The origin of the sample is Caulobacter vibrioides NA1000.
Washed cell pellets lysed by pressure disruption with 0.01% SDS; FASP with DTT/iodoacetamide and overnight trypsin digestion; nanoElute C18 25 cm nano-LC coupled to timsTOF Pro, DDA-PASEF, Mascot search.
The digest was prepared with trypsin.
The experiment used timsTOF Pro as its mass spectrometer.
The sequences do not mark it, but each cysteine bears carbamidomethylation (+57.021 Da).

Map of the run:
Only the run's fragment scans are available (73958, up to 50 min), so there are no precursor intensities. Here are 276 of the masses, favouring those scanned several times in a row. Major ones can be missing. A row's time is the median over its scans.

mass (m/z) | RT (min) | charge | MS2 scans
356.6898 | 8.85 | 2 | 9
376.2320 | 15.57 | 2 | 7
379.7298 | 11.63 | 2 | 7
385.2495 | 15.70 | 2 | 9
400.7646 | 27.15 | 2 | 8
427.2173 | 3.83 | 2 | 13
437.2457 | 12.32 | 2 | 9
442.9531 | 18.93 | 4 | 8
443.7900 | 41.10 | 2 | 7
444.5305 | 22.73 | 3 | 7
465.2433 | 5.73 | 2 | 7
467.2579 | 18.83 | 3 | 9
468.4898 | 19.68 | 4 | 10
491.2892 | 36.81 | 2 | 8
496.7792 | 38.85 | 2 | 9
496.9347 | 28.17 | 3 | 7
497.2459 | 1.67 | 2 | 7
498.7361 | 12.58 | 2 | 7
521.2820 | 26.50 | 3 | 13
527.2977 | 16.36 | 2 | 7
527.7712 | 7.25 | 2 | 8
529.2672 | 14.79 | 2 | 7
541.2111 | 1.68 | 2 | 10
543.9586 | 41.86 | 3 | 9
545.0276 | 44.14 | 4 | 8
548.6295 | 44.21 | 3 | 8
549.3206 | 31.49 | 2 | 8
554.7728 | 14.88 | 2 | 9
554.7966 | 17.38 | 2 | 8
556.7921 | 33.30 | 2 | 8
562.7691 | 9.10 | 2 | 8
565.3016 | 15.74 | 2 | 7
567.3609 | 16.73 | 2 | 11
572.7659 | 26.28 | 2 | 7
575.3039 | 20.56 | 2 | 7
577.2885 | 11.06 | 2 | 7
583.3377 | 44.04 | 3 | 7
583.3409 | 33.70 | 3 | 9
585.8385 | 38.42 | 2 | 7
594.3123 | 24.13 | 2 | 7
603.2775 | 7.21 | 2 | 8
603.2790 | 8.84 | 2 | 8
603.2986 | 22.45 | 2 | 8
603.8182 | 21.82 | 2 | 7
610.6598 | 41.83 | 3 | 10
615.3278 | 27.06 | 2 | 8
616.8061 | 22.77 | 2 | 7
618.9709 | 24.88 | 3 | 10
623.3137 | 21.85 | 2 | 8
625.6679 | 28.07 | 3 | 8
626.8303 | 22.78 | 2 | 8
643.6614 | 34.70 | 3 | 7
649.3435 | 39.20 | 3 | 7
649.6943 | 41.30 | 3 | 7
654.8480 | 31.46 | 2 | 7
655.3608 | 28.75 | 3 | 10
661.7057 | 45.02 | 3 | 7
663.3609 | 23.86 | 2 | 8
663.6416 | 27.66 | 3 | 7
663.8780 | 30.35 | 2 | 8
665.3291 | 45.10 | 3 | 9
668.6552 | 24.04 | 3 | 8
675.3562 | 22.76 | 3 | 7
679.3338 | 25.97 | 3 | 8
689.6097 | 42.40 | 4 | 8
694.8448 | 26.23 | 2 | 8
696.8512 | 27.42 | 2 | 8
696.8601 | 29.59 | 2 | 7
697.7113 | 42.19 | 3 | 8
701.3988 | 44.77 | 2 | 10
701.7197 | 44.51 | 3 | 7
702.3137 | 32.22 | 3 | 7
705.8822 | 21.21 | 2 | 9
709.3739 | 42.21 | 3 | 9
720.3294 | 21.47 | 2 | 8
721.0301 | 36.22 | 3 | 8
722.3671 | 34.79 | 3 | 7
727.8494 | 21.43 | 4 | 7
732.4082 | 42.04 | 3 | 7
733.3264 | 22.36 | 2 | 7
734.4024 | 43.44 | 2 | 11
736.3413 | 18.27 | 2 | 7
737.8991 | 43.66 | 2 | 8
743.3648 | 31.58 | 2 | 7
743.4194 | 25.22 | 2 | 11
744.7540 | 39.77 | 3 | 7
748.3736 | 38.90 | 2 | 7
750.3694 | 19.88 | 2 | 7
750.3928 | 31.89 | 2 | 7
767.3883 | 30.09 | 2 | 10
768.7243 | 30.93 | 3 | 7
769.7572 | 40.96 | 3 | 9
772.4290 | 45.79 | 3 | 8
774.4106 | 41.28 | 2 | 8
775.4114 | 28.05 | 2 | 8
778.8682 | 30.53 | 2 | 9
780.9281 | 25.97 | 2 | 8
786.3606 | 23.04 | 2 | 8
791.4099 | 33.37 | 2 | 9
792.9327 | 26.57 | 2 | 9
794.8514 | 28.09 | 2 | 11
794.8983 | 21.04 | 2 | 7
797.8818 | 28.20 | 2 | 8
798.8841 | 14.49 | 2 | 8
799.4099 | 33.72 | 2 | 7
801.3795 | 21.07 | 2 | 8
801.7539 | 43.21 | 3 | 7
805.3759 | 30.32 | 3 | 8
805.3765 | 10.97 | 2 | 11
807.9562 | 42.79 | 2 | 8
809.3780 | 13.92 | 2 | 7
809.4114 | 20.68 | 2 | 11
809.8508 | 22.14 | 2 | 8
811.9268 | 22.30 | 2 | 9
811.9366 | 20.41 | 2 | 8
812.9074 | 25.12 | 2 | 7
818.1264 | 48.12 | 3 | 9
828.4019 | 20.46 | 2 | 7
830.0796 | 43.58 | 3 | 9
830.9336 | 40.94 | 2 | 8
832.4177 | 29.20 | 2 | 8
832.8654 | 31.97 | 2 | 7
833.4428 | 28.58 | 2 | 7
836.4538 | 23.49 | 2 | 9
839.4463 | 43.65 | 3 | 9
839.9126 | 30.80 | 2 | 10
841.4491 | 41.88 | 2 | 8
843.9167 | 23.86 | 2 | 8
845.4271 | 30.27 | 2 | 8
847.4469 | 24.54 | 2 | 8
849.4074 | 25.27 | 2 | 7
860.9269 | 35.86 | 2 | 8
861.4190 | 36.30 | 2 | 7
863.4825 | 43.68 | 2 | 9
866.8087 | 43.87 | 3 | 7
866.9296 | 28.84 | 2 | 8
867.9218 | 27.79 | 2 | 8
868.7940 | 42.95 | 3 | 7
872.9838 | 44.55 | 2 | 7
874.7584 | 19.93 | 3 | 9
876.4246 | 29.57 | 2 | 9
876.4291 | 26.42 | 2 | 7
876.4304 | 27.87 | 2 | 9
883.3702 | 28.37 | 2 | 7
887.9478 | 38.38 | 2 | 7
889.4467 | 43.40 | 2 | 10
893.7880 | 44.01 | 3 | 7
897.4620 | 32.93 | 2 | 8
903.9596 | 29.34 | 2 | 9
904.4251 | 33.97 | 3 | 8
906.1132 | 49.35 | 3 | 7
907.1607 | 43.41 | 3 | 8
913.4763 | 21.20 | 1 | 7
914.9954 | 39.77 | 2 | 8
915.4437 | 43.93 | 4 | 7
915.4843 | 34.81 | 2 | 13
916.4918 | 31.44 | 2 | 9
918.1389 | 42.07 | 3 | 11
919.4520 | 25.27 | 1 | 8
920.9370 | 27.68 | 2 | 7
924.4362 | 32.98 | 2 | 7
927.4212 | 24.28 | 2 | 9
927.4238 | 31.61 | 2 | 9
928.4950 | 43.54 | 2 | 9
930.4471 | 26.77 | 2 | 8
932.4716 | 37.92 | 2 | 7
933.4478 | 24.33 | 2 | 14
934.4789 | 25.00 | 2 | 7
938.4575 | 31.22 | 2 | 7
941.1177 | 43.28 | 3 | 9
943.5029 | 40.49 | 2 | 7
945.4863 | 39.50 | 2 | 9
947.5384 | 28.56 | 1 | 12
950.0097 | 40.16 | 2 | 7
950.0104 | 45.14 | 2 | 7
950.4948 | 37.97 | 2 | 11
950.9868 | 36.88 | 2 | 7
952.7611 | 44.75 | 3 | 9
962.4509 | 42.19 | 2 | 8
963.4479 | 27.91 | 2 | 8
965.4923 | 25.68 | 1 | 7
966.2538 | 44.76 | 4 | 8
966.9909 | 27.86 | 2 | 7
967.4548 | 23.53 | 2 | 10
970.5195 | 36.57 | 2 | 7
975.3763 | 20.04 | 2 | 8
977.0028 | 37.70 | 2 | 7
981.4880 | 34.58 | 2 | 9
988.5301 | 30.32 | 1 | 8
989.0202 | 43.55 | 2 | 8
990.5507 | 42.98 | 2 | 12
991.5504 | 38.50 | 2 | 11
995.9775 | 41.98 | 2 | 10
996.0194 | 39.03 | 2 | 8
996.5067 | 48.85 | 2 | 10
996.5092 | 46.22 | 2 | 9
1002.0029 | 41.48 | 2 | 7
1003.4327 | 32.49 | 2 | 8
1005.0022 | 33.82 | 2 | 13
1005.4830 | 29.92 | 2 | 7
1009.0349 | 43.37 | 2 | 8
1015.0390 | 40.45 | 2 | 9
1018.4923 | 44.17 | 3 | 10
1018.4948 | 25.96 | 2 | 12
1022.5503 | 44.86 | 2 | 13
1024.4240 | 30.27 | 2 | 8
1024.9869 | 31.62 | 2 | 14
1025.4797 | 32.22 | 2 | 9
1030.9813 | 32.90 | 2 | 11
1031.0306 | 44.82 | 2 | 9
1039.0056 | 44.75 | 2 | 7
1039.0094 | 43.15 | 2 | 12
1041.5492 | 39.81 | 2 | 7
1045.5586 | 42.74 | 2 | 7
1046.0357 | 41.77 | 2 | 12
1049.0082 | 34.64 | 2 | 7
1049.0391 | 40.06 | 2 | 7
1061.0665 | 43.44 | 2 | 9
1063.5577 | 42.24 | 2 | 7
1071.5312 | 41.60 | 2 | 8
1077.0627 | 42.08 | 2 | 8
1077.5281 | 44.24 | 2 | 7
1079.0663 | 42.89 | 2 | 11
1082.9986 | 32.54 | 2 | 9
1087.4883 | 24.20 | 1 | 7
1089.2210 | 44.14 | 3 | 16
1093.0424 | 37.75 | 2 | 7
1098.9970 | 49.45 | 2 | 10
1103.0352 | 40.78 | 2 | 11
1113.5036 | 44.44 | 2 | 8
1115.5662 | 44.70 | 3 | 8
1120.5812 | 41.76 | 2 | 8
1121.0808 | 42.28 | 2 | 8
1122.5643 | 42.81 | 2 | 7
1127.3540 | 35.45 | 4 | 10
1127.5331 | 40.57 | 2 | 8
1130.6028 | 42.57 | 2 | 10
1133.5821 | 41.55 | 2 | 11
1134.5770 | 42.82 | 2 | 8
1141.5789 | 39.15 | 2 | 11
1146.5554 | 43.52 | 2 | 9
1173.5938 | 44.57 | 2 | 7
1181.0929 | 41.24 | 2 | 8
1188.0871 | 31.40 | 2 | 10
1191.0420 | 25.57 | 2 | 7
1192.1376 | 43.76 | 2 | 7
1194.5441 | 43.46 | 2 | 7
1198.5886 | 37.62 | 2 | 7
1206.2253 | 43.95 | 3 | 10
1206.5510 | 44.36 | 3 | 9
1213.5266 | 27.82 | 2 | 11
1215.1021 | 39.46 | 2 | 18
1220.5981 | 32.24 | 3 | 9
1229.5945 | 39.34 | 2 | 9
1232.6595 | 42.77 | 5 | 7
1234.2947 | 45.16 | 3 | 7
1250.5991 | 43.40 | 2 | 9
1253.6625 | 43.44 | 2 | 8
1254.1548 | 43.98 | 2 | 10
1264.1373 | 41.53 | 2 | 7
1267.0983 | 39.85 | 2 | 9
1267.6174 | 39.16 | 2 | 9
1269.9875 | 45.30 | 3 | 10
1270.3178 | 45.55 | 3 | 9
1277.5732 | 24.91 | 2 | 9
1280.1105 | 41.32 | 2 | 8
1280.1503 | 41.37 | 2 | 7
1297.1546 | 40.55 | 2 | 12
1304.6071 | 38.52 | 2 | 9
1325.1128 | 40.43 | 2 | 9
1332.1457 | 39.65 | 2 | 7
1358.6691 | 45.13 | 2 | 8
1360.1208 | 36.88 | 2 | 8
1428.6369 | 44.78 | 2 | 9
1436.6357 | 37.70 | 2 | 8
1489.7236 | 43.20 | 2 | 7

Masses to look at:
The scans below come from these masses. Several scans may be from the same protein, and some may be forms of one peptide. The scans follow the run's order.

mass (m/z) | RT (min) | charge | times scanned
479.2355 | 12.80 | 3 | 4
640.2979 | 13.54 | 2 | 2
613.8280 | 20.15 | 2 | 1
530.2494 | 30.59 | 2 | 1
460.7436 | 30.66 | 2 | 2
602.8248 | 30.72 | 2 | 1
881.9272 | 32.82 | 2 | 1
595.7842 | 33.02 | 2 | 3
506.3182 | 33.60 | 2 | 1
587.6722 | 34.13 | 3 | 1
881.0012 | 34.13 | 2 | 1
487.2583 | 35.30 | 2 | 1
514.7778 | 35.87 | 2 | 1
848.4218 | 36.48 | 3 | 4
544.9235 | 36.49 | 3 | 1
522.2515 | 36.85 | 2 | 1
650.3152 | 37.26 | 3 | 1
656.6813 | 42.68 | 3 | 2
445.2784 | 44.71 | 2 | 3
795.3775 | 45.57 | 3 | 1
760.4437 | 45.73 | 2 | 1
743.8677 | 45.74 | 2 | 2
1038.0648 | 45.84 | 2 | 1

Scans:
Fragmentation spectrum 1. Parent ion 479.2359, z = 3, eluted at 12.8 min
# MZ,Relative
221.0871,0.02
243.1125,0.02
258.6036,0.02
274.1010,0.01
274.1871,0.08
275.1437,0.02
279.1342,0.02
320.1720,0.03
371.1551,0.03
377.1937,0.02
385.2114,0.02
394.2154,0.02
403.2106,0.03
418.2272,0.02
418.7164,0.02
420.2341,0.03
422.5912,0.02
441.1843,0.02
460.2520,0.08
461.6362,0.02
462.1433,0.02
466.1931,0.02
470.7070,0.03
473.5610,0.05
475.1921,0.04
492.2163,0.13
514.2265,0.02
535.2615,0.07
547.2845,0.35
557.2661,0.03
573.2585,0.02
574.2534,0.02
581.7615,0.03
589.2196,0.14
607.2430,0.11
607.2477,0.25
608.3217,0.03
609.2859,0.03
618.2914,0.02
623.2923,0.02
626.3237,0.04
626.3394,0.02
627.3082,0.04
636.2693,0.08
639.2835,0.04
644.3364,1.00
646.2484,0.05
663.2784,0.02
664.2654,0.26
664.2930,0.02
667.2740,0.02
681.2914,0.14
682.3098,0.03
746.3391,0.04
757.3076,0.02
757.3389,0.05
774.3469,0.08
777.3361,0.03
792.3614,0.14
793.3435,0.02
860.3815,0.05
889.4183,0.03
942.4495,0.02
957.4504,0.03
Likeliest peptide: RYGDDGKPSGEVR, very strong, 99%
From: NAD-specific glutamate dehydrogenase GdhZ (gdhZ, A0A0H3C571)
Peaks accounted for: y6 (644.3364), y5 (547.2845), b6 (664.2654), b5 (607.2477), b7 (792.3614), b4 (492.2163), y4 (460.2520), b7-H2O (774.3469), y2 (274.1871), prec-NH3+++ (473.5610), b4-NH3 (475.1921), y6-NH3 (627.3082), y6-H2O (626.3237), b8 (889.4183), b11++ (581.7615), b2 (320.1720), PSGE internal (371.1551), b3 (377.1937), SGE internal (274.1010)

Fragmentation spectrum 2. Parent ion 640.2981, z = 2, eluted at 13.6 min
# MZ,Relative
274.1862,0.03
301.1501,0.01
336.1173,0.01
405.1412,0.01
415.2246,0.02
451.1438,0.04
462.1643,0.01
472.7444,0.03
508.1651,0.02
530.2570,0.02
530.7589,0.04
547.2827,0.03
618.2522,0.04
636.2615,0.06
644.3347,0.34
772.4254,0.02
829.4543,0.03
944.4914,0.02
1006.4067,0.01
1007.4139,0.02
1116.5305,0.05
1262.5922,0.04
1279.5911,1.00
Against scan 1, this peptide measures about 156.10 Da lighter. The peaks in common include scan 1's y2, y5 and y6. Moved by the same mass: scan 1's b4 to 336.1173 (b3 here), b5 to 451.1438 (b4 here), b6 to 508.1651 (b5 here), b7 to 636.2615 (b6 here).
Likeliest peptide: YGDDGKPSGEVR, very strong, 99%
From: NAD-specific glutamate dehydrogenase GdhZ (gdhZ, A0A0H3C571)
Peaks accounted for: prec (1279.5911), y6 (644.3347), b6 (636.2615), y11 (1116.5305), b4 (451.1438), b6-H2O (618.2522), y8 (829.4543), y5 (547.2827), y2 (274.1862), y9++ (472.7444), y10++ (530.2570), y8++ (415.2246), y9 (944.4914), y7 (772.4254), b5 (508.1651), b3 (336.1173), b10 (1006.4067), DGK internal (301.1501)

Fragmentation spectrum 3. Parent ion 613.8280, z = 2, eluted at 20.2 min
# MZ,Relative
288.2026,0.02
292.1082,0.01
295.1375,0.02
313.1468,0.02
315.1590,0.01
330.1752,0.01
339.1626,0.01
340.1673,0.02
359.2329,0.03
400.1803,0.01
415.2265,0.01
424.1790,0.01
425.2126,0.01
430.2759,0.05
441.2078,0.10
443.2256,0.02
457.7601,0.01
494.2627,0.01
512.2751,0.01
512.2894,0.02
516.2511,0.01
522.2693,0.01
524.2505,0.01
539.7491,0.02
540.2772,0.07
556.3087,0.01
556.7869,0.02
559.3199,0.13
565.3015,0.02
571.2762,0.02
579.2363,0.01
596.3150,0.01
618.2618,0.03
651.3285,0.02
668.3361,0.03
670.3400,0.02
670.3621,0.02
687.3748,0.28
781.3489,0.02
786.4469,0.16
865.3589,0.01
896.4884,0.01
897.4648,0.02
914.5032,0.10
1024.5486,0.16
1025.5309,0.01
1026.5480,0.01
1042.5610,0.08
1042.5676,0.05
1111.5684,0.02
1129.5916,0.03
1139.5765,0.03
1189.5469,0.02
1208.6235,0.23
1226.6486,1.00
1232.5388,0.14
Likeliest peptide: PSQQVQEAALR, very strong, 99%
From: NAD-specific glutamate dehydrogenase GdhZ (gdhZ, A0A0H3C571)
Peaks accounted for: prec (1226.6486), y6 (687.3748), y7 (786.4469), y9-H2O (1024.5486), y5 (559.3199), b4 (441.2078), y8 (914.5032), y9 (1042.5610), b5 (540.2772), y4 (430.2759), b6 (668.3361), y10 (1129.5916), b3 (313.1468), SQQV internal (443.2256), b3-H2O (295.1375), y10++ (565.3015), y2 (288.2026), y10-NH3++ (556.7869), b4-NH3 (424.1790), QEAA internal (400.1803), y8++ (457.7601), y9-NH3 (1025.5309), b5-H2O (522.2693), y8-H2O (896.4884)

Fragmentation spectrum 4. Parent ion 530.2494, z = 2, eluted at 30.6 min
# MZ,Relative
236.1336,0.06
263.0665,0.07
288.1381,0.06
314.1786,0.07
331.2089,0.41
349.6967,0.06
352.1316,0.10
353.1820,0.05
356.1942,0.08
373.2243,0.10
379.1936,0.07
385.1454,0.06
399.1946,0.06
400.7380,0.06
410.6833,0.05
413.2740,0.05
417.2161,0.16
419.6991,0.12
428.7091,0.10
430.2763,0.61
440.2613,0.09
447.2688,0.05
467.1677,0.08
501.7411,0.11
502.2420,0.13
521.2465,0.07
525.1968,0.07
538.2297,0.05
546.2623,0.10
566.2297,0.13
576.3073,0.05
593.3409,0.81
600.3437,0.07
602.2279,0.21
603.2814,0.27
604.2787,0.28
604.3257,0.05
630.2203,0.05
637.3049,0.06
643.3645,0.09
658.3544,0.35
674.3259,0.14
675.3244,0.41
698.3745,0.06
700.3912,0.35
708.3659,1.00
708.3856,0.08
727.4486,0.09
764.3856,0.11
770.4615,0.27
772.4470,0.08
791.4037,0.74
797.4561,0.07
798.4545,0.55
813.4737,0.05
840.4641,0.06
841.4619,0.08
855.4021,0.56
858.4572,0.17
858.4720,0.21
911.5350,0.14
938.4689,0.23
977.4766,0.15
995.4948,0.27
Likeliest peptide: GFM[Oxidation]DYVGVR, very strong, 98%
From: NAD-specific glutamate dehydrogenase GdhZ (gdhZ, A0A0H3C571)
Peaks accounted for: y6 (708.3659), y5 (593.3409), y7-CH4SO (791.4037), y4 (430.2763), y7 (855.4021), y3 (331.2089), y8-CH4SO (938.4689), a5 (602.2279), y8++ M+1 (502.2420), y8++ (501.7411), b3 (352.1316), y3-NH3 (314.1786), M[Oxidation]DYV internal (525.1968), prec-H2O++ (521.2465), y5-NH3 (576.3073), b5 (630.2203)

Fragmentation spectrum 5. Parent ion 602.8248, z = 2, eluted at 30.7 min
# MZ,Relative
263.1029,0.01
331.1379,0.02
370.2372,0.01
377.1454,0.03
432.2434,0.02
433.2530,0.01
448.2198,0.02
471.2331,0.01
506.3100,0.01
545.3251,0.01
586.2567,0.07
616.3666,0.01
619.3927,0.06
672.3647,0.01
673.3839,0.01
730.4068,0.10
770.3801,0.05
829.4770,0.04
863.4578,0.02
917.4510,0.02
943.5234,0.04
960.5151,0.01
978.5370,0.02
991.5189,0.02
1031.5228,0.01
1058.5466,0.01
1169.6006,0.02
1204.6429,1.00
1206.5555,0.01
Likeliest peptide: GRQEDLAFLR, very strong, 99%
From: NAD-specific glutamate dehydrogenase GdhZ (gdhZ, A0A0H3C571)
Peaks accounted for: prec (1204.6429), b5 (586.2567), y5 (619.3927), b7 (770.3801), y7 (863.4578), b8 (917.4510), y8 (991.5189), y4 (506.3100), b4 (471.2331)

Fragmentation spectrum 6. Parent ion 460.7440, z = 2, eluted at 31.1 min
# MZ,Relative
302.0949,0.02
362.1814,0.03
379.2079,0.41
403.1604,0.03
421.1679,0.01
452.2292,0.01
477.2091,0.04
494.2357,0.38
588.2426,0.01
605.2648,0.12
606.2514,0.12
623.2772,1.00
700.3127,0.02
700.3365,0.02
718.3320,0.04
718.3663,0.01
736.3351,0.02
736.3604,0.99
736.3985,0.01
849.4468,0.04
Likeliest peptide: ALIEDGFR, very strong, 99%
From: NAD-specific glutamate dehydrogenase GdhZ (gdhZ, A0A0H3C571)
Peaks accounted for: y5 (623.2772), y6 (736.3604), y3 (379.2079), y4 (494.2357), y5-H2O (605.2648), y5-NH3 (606.2514), y4-NH3 (477.2091), y7 (849.4468), y3-NH3 (362.1814), prec-NH3++ (452.2292)

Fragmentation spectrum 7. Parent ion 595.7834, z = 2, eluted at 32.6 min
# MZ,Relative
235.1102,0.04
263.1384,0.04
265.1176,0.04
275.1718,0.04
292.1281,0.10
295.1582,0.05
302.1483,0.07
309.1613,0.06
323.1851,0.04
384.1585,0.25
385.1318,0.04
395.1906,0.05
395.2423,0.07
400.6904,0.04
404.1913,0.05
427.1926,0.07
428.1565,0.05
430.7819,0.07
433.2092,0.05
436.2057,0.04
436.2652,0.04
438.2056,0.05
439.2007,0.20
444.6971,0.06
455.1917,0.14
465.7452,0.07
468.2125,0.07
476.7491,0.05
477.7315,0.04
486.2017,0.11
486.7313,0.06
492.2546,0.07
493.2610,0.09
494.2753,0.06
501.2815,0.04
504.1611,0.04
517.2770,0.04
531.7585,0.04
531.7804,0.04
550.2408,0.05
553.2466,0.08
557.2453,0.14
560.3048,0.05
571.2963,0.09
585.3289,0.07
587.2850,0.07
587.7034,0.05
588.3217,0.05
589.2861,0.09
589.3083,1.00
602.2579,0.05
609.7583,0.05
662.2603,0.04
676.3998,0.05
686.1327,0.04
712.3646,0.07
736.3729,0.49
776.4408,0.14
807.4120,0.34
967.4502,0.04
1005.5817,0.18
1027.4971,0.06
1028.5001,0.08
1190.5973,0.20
Likeliest peptide: YGYAFPPGYR, very strong, 99%
From: NAD-specific glutamate dehydrogenase GdhZ (gdhZ, A0A0H3C571)
Peaks accounted for: y5 (589.3083), y6 (736.3729), y7 (807.4120), b3 (384.1585), b4 (455.1917), GYA internal (292.1281), y9 M+1 (1028.5001), y4 (492.2546), y9 (1027.4971), b5 (602.2579), y5++ (295.1582)

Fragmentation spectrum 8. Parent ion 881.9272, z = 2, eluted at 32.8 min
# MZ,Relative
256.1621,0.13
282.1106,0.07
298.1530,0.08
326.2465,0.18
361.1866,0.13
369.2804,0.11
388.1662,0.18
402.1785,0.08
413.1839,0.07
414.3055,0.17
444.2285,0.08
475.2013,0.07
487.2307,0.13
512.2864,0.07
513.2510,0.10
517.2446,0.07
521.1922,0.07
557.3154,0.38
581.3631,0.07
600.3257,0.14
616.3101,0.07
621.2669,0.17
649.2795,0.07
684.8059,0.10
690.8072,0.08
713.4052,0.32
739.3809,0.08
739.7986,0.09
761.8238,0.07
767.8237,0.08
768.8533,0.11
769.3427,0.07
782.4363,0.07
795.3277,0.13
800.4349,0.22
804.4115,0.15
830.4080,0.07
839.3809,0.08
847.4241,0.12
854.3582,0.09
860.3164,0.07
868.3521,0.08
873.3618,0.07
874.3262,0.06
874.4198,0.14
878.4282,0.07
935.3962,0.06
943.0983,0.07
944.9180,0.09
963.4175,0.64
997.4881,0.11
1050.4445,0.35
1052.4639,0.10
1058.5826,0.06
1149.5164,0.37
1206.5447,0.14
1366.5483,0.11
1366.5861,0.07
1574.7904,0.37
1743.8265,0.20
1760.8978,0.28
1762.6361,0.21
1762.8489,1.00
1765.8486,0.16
Likeliest peptide: LIVACGVSPASSEMADR, very strong, 99%
From: Uncharacterized protein (CCNA_02452, A0A0H3CC50)
Peaks accounted for: prec (1762.8489), y9 (963.4175), b5 (557.3154), y11 (1149.5164), y10 (1050.4445), b7 (713.4052), b8 (800.4349), VACG internal (388.1662), b3 (326.2465), y5 (621.2669), y12 (1206.5447), y7 (795.3277), y3 (361.1866), y15++ (768.8533), IVAC internal (444.2285), y4-NH3 (475.2013), b8-H2O (782.4363), y13 (1366.5861)

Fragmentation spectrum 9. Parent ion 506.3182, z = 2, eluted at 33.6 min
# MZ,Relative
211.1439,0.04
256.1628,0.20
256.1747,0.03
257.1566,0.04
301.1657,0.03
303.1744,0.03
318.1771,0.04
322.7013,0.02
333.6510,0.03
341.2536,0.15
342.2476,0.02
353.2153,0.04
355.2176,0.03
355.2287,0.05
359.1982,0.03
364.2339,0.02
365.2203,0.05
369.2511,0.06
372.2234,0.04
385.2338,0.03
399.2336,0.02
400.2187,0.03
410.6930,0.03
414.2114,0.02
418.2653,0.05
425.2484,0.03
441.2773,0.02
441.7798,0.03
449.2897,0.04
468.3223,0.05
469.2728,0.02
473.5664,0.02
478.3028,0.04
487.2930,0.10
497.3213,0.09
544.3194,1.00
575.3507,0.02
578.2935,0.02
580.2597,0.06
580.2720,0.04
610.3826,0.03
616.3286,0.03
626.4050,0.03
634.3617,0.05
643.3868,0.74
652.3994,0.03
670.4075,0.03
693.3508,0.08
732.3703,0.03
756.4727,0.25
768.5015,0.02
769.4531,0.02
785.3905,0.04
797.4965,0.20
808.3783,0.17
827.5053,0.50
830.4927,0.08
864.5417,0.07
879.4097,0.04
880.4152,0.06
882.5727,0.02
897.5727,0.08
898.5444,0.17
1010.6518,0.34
Likeliest peptide: LAALVGAIQR, very strong, 99%
From: NAD-specific glutamate dehydrogenase GdhZ (gdhZ, A0A0H3C571)
Peaks accounted for: y5 (544.3194), y6 (643.3868), y8 (827.5053), y7 (756.4727), b3 (256.1628), y9 (898.5444), a4 (341.2536), y4 (487.2930), prec-H2O++ (497.3213), b4 (369.2511), b5 (468.3223), y2 (303.1744), y3-NH3 (399.2336)

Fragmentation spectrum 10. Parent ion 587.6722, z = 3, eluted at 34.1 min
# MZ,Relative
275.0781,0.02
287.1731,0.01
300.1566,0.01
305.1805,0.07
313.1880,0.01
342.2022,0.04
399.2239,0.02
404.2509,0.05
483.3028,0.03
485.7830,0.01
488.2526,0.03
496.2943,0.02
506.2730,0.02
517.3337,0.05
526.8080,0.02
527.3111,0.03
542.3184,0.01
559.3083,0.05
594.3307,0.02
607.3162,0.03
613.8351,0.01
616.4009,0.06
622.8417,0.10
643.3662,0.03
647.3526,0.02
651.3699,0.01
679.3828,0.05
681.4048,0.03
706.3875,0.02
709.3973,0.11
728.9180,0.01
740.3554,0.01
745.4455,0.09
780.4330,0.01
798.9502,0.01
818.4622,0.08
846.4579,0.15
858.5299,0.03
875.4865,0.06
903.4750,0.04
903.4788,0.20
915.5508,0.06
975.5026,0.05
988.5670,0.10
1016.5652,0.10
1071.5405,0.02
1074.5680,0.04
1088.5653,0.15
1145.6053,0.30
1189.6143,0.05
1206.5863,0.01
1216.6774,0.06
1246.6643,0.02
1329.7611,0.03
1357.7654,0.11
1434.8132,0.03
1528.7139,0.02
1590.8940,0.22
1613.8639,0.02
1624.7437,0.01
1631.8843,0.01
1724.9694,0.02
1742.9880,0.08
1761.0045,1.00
Likeliest peptide: GLGVRPEHGLEVIVTGK, very strong, 99%
From: Exodeoxyribonuclease 7 large subunit (xseA, B8GYM1)
Peaks accounted for: prec (1761.0045), b11 (1145.6053), y15 (1590.8940), b9 (903.4788), b8 (846.4579), b13 (1357.7654), b7 (709.3973), b10 (1016.5652), a10 (988.5670), b12++ (622.8417), y7 (745.4455), a8 (818.4622), y3 (305.1805), a9 (875.4865), y6 (616.4009), y9 (915.5508), y5 (517.3337), y4 (404.2509), b13++ (679.3828), LEV internal (342.2022), y13 (1434.8132), y8 (858.5299), y10++ M+1 (527.3111), a13 (1329.7611), a7 (681.4048), b5 (483.3028), y10++ (526.8080), GLEV internal (399.2239), b14++ (728.9180), b12-H2O++ (613.8351), GLE internal (300.1566), b16-H2O++ (798.9502), y3-H2O (287.1731)
Probable second peptide in the scan: YYSTRPFVQHDFTVTYAPR [z=4] - y4 (506.2730), y5 (607.3162), y6 (706.3875), y10 (1206.5863)

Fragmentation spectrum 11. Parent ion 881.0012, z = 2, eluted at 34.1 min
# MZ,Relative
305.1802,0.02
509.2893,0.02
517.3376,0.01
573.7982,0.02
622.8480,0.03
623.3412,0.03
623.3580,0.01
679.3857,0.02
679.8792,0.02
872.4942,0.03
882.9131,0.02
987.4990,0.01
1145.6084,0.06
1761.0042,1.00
The same neutral mass as scan 10, at another charge and at about the same time. Shared peaks include scan 10's b11, b12++, b13++, y3 and y5.
Likeliest peptide: GLGVRPEHGLEVIVTGK, strong, 90%
From: Exodeoxyribonuclease 7 large subunit (xseA, B8GYM1)
Peaks accounted for: prec (1761.0042), b11 (1145.6084), prec-NH3++ (872.4942), b12++ (622.8480), b13++ (679.3857), y3 (305.1802), y5 (517.3376)

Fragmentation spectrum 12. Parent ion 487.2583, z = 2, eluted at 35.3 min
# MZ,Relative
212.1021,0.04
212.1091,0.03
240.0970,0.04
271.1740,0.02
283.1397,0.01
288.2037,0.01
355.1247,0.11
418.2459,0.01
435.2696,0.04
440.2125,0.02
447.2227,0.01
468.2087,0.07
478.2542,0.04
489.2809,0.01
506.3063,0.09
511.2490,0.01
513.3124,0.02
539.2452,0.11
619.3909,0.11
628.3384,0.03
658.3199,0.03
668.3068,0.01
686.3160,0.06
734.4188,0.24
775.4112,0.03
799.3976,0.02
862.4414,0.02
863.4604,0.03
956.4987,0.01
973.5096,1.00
Compared with scan 5, the neutral mass is about 231.13 Da lighter. The peaks in common include scan 5's y4 and y5. Shifted by that mass: scan 5's b4 to 240.0970 (b2 here), b5 to 355.1247 (b3 here), b7 to 539.2452 (b5 here), b8 to 686.3160 (b6 here).
Likeliest peptide: QE[Dehydrated]DLAFLR, moderate, 65%
From: NAD-specific glutamate dehydrogenase GdhZ (gdhZ, A0A0H3C571), if the peptide is right
Peaks accounted for: prec (973.5096), y6 (734.4188), y5 (619.3909), b5 (539.2452), b3 (355.1247), y4 (506.3063), b4 (468.2087), b6 (686.3160), a2 (212.1021), y3 (435.2696), b2 (240.0970), prec-H2O++ (478.2542), a6 (658.3199), y2-NH3 (271.1740), a4 (440.2125), b7 (799.3976), y2 (288.2037), y3-NH3 (418.2459), b6-H2O (668.3068), a5 (511.2490), DLAF internal (447.2227), y4-NH3 (489.2809)

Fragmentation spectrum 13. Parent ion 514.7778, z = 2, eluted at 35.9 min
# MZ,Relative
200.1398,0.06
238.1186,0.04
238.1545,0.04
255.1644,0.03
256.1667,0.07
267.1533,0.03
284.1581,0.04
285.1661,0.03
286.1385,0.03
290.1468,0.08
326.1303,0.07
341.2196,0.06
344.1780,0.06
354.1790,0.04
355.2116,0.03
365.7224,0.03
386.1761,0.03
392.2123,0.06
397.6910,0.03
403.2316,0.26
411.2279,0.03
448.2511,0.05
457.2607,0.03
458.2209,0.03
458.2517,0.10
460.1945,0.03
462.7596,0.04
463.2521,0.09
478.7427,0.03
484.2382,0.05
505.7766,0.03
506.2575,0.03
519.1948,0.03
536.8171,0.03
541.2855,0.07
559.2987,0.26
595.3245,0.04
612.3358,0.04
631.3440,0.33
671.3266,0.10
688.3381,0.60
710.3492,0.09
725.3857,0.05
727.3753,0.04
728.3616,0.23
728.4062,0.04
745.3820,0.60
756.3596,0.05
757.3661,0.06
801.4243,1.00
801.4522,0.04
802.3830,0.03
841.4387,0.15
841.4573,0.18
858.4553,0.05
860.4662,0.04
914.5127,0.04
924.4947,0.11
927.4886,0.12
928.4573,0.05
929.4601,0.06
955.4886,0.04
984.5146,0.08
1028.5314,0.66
Likeliest peptide: NILETWPR, very strong, 99%
From: NAD-specific glutamate dehydrogenase GdhZ (gdhZ, A0A0H3C571)
Peaks accounted for: y6 (801.4243), y5 (688.3381), y4 (559.2987), y5-NH3 (671.3266), y3 (458.2517), y4-H2O (541.2855), a2 (200.1398), y6-H2O++ (392.2123), b3 (341.2196), y7 (914.5127), prec-H2O++ (505.7766)

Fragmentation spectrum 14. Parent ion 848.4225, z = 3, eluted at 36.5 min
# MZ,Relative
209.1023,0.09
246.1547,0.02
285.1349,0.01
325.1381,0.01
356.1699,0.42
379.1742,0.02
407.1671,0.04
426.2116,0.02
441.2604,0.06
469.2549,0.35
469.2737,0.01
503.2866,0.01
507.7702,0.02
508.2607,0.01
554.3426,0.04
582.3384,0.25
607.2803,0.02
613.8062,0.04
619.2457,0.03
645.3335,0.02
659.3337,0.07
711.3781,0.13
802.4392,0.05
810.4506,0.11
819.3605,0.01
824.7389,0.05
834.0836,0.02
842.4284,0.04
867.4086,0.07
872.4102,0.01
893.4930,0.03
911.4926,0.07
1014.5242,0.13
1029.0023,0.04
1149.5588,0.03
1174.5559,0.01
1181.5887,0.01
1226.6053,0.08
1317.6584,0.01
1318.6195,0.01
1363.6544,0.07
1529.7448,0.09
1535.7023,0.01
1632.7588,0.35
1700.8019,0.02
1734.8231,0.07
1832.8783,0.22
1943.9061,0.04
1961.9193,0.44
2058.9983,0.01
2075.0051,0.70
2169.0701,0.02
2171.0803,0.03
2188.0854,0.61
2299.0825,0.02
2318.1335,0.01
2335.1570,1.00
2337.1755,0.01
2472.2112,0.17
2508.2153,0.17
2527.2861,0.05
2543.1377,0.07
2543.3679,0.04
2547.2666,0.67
Likeliest peptide: AHFIIEVTPGDHPDPDLSQVEAR, very strong, 99%
From: NAD-specific glutamate dehydrogenase GdhZ (gdhZ, A0A0H3C571)
Peaks accounted for: y21 (2335.1570), y19 (2075.0051), y20 (2188.0854), y18 (1961.9193), b3 (356.1699), b4 (469.2549), y15 (1632.7588), b5 (582.3384), y17 (1832.8783), y22 (2472.2112), b6 (711.3781), y9 (1014.5242), b7 (810.4506), b14 (1529.7448), b2 (209.1023), y11 (1226.6053), y16++ (867.4086), b12++ (659.3337), b8 (911.4926), y12 (1363.6544), a4 (441.2604), y7 (802.4392), y22+++ (824.7389), a5 (554.3426), PGDH internal (407.1671), y19-H2O++ (1029.0023), prec-H2O+++ (842.4284), y11++ (613.8062), y18-H2O (1943.9061), y20-NH3 (2171.0803), PGDHPD internal (619.2457), b21++ (1149.5588), b8-H2O (893.4930), y2 (246.1547), y9++ (507.7702), b20 (2169.0701), FIIE internal (503.2866), b12 (1317.6584), y21-NH3 (2318.1335), y14 (1535.7023), HF internal (285.1349)

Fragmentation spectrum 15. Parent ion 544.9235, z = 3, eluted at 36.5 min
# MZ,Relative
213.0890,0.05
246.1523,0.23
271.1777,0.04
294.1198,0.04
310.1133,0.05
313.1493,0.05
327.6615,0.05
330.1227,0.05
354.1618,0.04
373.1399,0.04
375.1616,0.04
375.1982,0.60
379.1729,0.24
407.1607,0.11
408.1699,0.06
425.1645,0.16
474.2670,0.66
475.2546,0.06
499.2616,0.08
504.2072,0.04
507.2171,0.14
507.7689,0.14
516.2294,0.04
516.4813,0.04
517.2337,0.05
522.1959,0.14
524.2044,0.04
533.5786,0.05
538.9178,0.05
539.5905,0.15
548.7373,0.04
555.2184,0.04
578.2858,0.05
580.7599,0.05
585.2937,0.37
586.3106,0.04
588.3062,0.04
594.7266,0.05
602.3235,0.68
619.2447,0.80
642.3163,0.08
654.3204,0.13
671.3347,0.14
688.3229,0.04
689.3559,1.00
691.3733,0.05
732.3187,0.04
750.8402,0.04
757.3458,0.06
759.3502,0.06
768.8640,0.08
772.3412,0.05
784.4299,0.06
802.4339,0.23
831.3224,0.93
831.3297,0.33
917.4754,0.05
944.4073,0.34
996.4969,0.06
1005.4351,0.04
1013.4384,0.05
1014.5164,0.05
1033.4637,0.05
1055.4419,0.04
Compared with scan 14, this peptide measures about 910.50 Da lighter. Shared peaks include scan 14's y2, y7, y9 and y9++. Moved by the same mass: scan 14's b12 to 407.1607 (b4 here), b14 to 619.2447 (b6 here).
Likeliest peptide: PGDHPDPDLSQVEAR, very strong, 99%
From: NAD-specific glutamate dehydrogenase GdhZ (gdhZ, A0A0H3C571)
Peaks accounted for: y6 (689.3559), b6 (619.2447), y5 (602.3235), y4 (474.2670), y3 (375.1982), y5-NH3 (585.2937), b9 (944.4073), b8 (831.3297), a4 (379.1729), y2 (246.1523), y7 (802.4339), PDPD internal (425.1645), y6-H2O (671.3347), b10-H2O++ (507.2171), y9++ (507.7689), b4 (407.1607), y9-H2O (996.4969), y7-H2O (784.4299), y14-H2O++ (759.3502), GDH internal (310.1133), y8 (917.4754), y9 (1014.5164), prec-H2O+++ (538.9178), b10-H2O (1013.4384), b10++ (516.2294)

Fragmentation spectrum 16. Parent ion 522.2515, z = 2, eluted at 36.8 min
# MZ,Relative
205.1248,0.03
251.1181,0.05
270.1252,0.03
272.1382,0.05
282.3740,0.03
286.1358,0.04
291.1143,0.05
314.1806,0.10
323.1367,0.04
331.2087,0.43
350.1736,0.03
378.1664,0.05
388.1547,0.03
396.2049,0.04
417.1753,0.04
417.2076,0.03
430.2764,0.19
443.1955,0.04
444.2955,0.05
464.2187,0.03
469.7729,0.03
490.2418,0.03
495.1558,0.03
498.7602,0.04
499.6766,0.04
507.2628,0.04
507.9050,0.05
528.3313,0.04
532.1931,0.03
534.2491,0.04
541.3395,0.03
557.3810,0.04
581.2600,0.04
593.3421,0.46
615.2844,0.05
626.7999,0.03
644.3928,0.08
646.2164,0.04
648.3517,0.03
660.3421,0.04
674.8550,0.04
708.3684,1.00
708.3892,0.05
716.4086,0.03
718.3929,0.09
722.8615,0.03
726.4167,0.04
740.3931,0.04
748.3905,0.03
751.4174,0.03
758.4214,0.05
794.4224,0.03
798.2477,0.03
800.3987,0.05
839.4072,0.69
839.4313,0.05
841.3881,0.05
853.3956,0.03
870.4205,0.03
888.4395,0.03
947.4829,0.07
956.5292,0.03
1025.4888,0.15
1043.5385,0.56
Compared with scan 4, the neutral mass is about 16.00 Da lighter. Shared peaks include that scan's y3, y4, y5 and y6. Moved by the same mass: that scan's y7 to 839.4072.
Likeliest peptide: GFMDYVGVR, very strong, 99%
From: NAD-specific glutamate dehydrogenase GdhZ (gdhZ, A0A0H3C571)
Peaks accounted for: y6 (708.3684), y7 (839.4072), y5 (593.3421), y3 (331.2087), y4 (430.2764), y3-NH3 (314.1806), DYV internal (378.1664)

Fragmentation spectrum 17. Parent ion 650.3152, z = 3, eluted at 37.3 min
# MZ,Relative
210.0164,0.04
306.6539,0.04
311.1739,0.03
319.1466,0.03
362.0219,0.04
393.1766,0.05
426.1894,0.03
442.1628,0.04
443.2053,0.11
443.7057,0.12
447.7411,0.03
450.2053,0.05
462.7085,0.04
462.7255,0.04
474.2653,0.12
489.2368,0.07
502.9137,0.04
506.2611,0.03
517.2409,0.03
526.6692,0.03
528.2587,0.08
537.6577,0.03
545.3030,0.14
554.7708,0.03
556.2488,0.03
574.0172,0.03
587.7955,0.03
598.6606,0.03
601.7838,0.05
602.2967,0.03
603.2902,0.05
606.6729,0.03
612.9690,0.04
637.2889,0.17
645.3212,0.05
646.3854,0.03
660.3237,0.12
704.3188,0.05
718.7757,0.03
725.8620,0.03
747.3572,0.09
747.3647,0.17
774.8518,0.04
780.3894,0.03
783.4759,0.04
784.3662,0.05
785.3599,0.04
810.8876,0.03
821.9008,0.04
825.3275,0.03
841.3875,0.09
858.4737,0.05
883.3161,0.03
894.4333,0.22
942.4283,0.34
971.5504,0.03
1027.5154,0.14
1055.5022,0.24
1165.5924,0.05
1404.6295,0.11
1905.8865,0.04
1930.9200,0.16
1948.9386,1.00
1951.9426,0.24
Likeliest peptide: MRPDHFTGLFSDAALDR, very strong, 99%
From: Uncharacterized protein (CCNA_02452, A0A0H3CC50)
Peaks accounted for: prec (1948.9386), b8 (942.4283), b9 (1055.5022), y8 (894.4333), b5 (637.2889), y7 (747.3647), y5 (545.3030), a9 (1027.5154), y6 (660.3237), b7++ M+1 (443.7057), y4 (474.2653), b7++ (443.2053), b12 (1404.6295), b9++ (528.2587), b11++ (645.3212), b6 (784.3662), b10++ (601.7838), y11 (1165.5924), b8-H2O++ (462.7085), b15-NH3++ (821.9008), b5++ (319.1466)

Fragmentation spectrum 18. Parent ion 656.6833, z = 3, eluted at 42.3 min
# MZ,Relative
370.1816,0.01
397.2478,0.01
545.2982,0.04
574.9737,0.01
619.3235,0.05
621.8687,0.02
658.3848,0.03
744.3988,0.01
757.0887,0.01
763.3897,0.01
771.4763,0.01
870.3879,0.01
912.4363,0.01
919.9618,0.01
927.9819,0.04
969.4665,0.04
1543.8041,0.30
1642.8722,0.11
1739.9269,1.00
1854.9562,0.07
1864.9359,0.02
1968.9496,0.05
Likeliest peptide: LDPVGEDRVESLLEQIR, very strong, 99%
From: NAD-specific glutamate dehydrogenase GdhZ (gdhZ, A0A0H3C571)
Peaks accounted for: y15 (1739.9269), y13 (1543.8041), y14 (1642.8722), y16 (1854.9562), y4 (545.2982), y16++ (927.9819), y5 (658.3848), y6 (771.4763)

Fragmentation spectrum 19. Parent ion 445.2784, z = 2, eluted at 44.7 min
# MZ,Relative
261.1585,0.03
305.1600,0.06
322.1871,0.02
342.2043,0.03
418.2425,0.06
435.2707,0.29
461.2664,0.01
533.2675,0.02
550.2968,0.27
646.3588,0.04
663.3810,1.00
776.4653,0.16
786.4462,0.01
Likeliest peptide: LILDLFR, very strong, 99%
From: NAD-specific glutamate dehydrogenase GdhZ (gdhZ, A0A0H3C571)
Peaks accounted for: y5 (663.3810), y3 (435.2707), y4 (550.2968), y6 (776.4653), y2-NH3 (305.1600), y3-NH3 (418.2425), y5-NH3 (646.3588), LF internal (261.1585), ILD internal (342.2043), y2 (322.1871), y4-NH3 (533.2675)

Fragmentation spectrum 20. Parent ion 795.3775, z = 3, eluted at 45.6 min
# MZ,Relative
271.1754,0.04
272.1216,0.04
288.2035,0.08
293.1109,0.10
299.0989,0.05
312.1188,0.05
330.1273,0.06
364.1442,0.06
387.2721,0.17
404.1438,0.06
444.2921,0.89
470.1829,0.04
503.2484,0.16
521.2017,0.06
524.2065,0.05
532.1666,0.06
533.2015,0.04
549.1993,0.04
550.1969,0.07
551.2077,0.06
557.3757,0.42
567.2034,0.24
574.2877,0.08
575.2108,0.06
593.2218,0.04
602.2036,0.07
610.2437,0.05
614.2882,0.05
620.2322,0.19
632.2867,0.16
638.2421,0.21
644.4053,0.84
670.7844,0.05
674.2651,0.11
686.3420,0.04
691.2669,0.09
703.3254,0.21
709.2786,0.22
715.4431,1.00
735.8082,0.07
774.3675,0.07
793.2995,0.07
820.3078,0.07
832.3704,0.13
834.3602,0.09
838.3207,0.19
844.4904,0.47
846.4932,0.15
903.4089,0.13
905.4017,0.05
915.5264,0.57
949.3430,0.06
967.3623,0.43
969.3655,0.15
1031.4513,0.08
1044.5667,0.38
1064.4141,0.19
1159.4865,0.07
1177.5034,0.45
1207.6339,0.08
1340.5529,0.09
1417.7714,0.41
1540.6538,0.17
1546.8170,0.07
Likeliest peptide: SSDGGYAAEEPLYEAEASLGVLR, very strong, 99%
From: NAD-specific glutamate dehydrogenase GdhZ (gdhZ, A0A0H3C571)
Peaks accounted for: y7 (715.4431), y4 (444.2921), y6 (644.4053), y9 (915.5264), y8 (844.4904), b12 (1177.5034), b10 (967.3623), y5 (557.3757), y13 (1417.7714), y10 (1044.5667), b6 (567.2034), b8 (709.2786), PLYEAE internal (703.3254), b7 (638.2421), b7-H2O (620.2322), b11 (1064.4141), b9 (838.3207), y3 (387.2721), b15 (1540.6538), EPLY internal (503.2484), YE internal (293.1109), b8-H2O (691.2669), b13 (1340.5529), y11 (1207.6339), y2 (288.2035), PLYEA internal (574.2877), b12-H2O (1159.4865), b9-H2O (820.3078), y14 (1546.8170), b10-H2O (949.3430), AEE internal (330.1273), b5 (404.1438), a7 (610.2437), AEE-H2O internal (312.1188), AAE internal (272.1216), b6-H2O (549.1993), y2-NH3 (271.1754)

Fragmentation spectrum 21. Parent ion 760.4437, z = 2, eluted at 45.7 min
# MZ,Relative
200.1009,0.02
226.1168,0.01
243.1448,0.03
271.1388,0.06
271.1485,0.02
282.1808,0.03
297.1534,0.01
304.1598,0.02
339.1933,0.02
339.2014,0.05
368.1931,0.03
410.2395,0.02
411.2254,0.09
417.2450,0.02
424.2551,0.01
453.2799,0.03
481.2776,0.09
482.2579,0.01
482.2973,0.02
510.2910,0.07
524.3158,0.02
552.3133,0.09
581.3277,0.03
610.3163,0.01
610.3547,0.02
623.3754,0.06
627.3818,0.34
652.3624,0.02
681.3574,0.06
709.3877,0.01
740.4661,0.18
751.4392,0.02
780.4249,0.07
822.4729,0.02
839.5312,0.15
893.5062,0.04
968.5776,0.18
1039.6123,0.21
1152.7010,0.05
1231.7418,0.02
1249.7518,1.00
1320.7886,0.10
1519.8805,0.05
Likeliest peptide: GAAAPLAEVLPILER, very strong, 99%
From: NAD-specific glutamate dehydrogenase GdhZ (gdhZ, A0A0H3C571)
Peaks accounted for: y11 (1249.7518), y5 (627.3818), y9 (1039.6123), y8 (968.5776), y6 (740.4661), y7 (839.5312), y12 (1320.7886), b6 (481.2776), b7 (552.3133), PLAE internal (411.2254), PLAEV internal (510.2910), b9 (780.4249), b4 (271.1388), PLAEVL internal (623.3754), b8 (681.3574), prec (1519.8805), y10 (1152.7010), b10 (893.5062), APL internal (282.1808), a6 (453.2799), b5 (368.1931), a4 (243.1448), y11-H2O (1231.7418), y3 (417.2450), y5-NH3 (610.3547), a7 (524.3158), prec-H2O++ (751.4392), y2 (304.1598), b3 (200.1009)

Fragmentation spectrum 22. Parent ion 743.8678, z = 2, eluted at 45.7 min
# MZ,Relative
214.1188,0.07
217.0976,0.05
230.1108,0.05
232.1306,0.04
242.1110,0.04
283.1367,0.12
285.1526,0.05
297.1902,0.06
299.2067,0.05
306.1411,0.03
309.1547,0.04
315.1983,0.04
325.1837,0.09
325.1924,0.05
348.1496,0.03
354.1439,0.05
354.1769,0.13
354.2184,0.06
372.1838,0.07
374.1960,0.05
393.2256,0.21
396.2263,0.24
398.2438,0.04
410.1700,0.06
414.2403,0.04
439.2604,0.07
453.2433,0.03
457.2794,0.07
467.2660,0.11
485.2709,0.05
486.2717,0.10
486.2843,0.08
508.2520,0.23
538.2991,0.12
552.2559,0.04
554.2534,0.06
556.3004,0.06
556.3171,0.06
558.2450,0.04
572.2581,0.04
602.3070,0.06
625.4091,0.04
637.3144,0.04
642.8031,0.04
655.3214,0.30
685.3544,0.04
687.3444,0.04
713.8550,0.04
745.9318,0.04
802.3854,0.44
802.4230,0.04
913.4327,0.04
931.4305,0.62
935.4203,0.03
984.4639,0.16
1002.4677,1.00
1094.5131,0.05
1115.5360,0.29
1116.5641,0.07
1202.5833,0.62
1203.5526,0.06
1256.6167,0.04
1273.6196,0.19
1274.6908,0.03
Likeliest peptide: AAAASLAEFFDFAR, very strong, 99%
From: NAD-specific glutamate dehydrogenase GdhZ (gdhZ, A0A0H3C571)
Peaks accounted for: y8 (1002.4677), y7 (931.4305), y10 (1202.5833), y6 (802.3854), y5 (655.3214), y4 (508.2520), y3 (393.2256), y11 (1273.6196), y8-H2O (984.4639), b5-H2O (354.1769), b7-H2O (538.2991), b6-H2O (467.2660), a6 (457.2794), b3 (214.1188), b5 (372.1838), FFD internal (410.1700), b6 (485.2709), b4 (285.1526), b11 (1094.5131), b8 (685.3544), y11++ (637.3144)

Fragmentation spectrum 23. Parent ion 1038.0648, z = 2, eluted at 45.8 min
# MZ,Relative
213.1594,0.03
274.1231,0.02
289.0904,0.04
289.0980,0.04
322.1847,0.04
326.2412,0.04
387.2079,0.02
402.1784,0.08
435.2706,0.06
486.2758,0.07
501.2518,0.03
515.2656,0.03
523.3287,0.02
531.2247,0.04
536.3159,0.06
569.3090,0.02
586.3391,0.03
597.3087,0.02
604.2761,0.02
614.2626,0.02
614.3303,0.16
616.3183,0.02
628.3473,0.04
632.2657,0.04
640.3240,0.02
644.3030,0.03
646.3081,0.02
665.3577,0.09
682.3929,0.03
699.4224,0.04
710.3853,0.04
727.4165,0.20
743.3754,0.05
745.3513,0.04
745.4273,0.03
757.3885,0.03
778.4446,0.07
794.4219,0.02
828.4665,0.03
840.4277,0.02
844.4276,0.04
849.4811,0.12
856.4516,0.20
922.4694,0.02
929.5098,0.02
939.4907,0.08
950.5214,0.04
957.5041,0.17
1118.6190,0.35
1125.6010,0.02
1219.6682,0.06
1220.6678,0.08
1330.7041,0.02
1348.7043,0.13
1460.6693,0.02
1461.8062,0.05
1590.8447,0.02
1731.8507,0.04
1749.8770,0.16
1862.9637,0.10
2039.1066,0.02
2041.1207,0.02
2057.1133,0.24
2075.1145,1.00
Likeliest peptide: VLLCQLETPATAIETLFR, very strong, 99%
From: Ribokinase (rbsK, A0A0H3C8D6)
Peaks accounted for: prec (2075.1145), y10 (1118.6190), b6 (727.4165), b7 (856.4516), b8 (957.5041), b5 (614.3303), y15 (1749.8770), y12 (1348.7043), y7 (849.4811), y16 (1862.9637), y5 (665.3577), y11 M+1 (1220.6678), b8-H2O (939.4907), LCQ internal (402.1784), y6 (778.4446), b4 (486.2758), y3 (435.2706), y11 (1219.6682), y4 (536.3159), y13 (1461.8062), CQLE internal (531.2247), y2 (322.1847), a6 (699.4224), b3 (326.2412), b6-NH3 (710.3853), y8 (950.5214), CQ internal (289.0980), y15-H2O (1731.8507), a5 (586.3391), a7 (828.4665), b2 (213.1594), LLCQ internal (515.2656), LC internal (274.1231), b10 (1125.6010), a8 (929.5098), b5-NH3 (597.3087), LLC internal (387.2079), y12-H2O (1330.7041)

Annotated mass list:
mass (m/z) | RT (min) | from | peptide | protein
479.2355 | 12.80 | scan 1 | RYGDDGKPSGEVR | gdhZ
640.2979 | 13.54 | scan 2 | YGDDGKPSGEVR | gdhZ
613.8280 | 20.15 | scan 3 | PSQQVQEAALR | gdhZ
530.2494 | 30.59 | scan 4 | GFM[Oxidation]DYVGVR | gdhZ
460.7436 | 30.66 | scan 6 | ALIEDGFR | gdhZ
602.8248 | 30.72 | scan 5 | GRQEDLAFLR | gdhZ
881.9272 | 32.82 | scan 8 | LIVACGVSPASSEMADR | Uncharacterized protein (A0A0H3CC50)
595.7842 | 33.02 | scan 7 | YGYAFPPGYR | gdhZ
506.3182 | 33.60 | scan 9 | LAALVGAIQR | gdhZ
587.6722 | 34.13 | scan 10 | GLGVRPEHGLEVIVTGK | xseA
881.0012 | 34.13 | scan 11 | GLGVRPEHGLEVIVTGK | xseA
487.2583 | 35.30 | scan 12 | QE[Dehydrated]DLAFLR (uncertain) | gdhZ, if the peptide is right
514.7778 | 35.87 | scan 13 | NILETWPR | gdhZ
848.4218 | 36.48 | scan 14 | AHFIIEVTPGDHPDPDLSQVEAR | gdhZ
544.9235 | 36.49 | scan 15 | PGDHPDPDLSQVEAR | gdhZ
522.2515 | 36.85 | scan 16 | GFMDYVGVR | gdhZ
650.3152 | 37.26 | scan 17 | MRPDHFTGLFSDAALDR | Uncharacterized protein (A0A0H3CC50)
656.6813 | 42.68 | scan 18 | LDPVGEDRVESLLEQIR | gdhZ
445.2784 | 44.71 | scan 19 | LILDLFR | gdhZ
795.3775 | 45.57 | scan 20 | SSDGGYAAEEPLYEAEASLGVLR | gdhZ
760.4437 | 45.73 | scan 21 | GAAAPLAEVLPILER | gdhZ
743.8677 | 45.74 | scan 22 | AAAASLAEFFDFAR | gdhZ
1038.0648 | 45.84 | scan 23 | VLLCQLETPATAIETLFR | rbsK

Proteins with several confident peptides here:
- Scans 1, 2, 3, 4, 5, 6, 7, 9, 13, 14, 15, 16, 18, 19, 20, 21 and 22: 16 peptides of NAD-specific glutamate dehydrogenase GdhZ (gdhZ, A0A0H3C571). These scans cover residues 54-67, 138-154, 192-201, 221-243, 288-309, 354-361, 447-469, 502-511, 558-572, 577-584, 668-678, 686-692 and 736-745 of its 1607 residues. Scan 12 may belong here too.
- Scans 8 and 17: 2 peptides of Uncharacterized protein (CCNA_02452, A0A0H3CC50). These scans cover residues 1-17 and 99-115 of its 165 residues.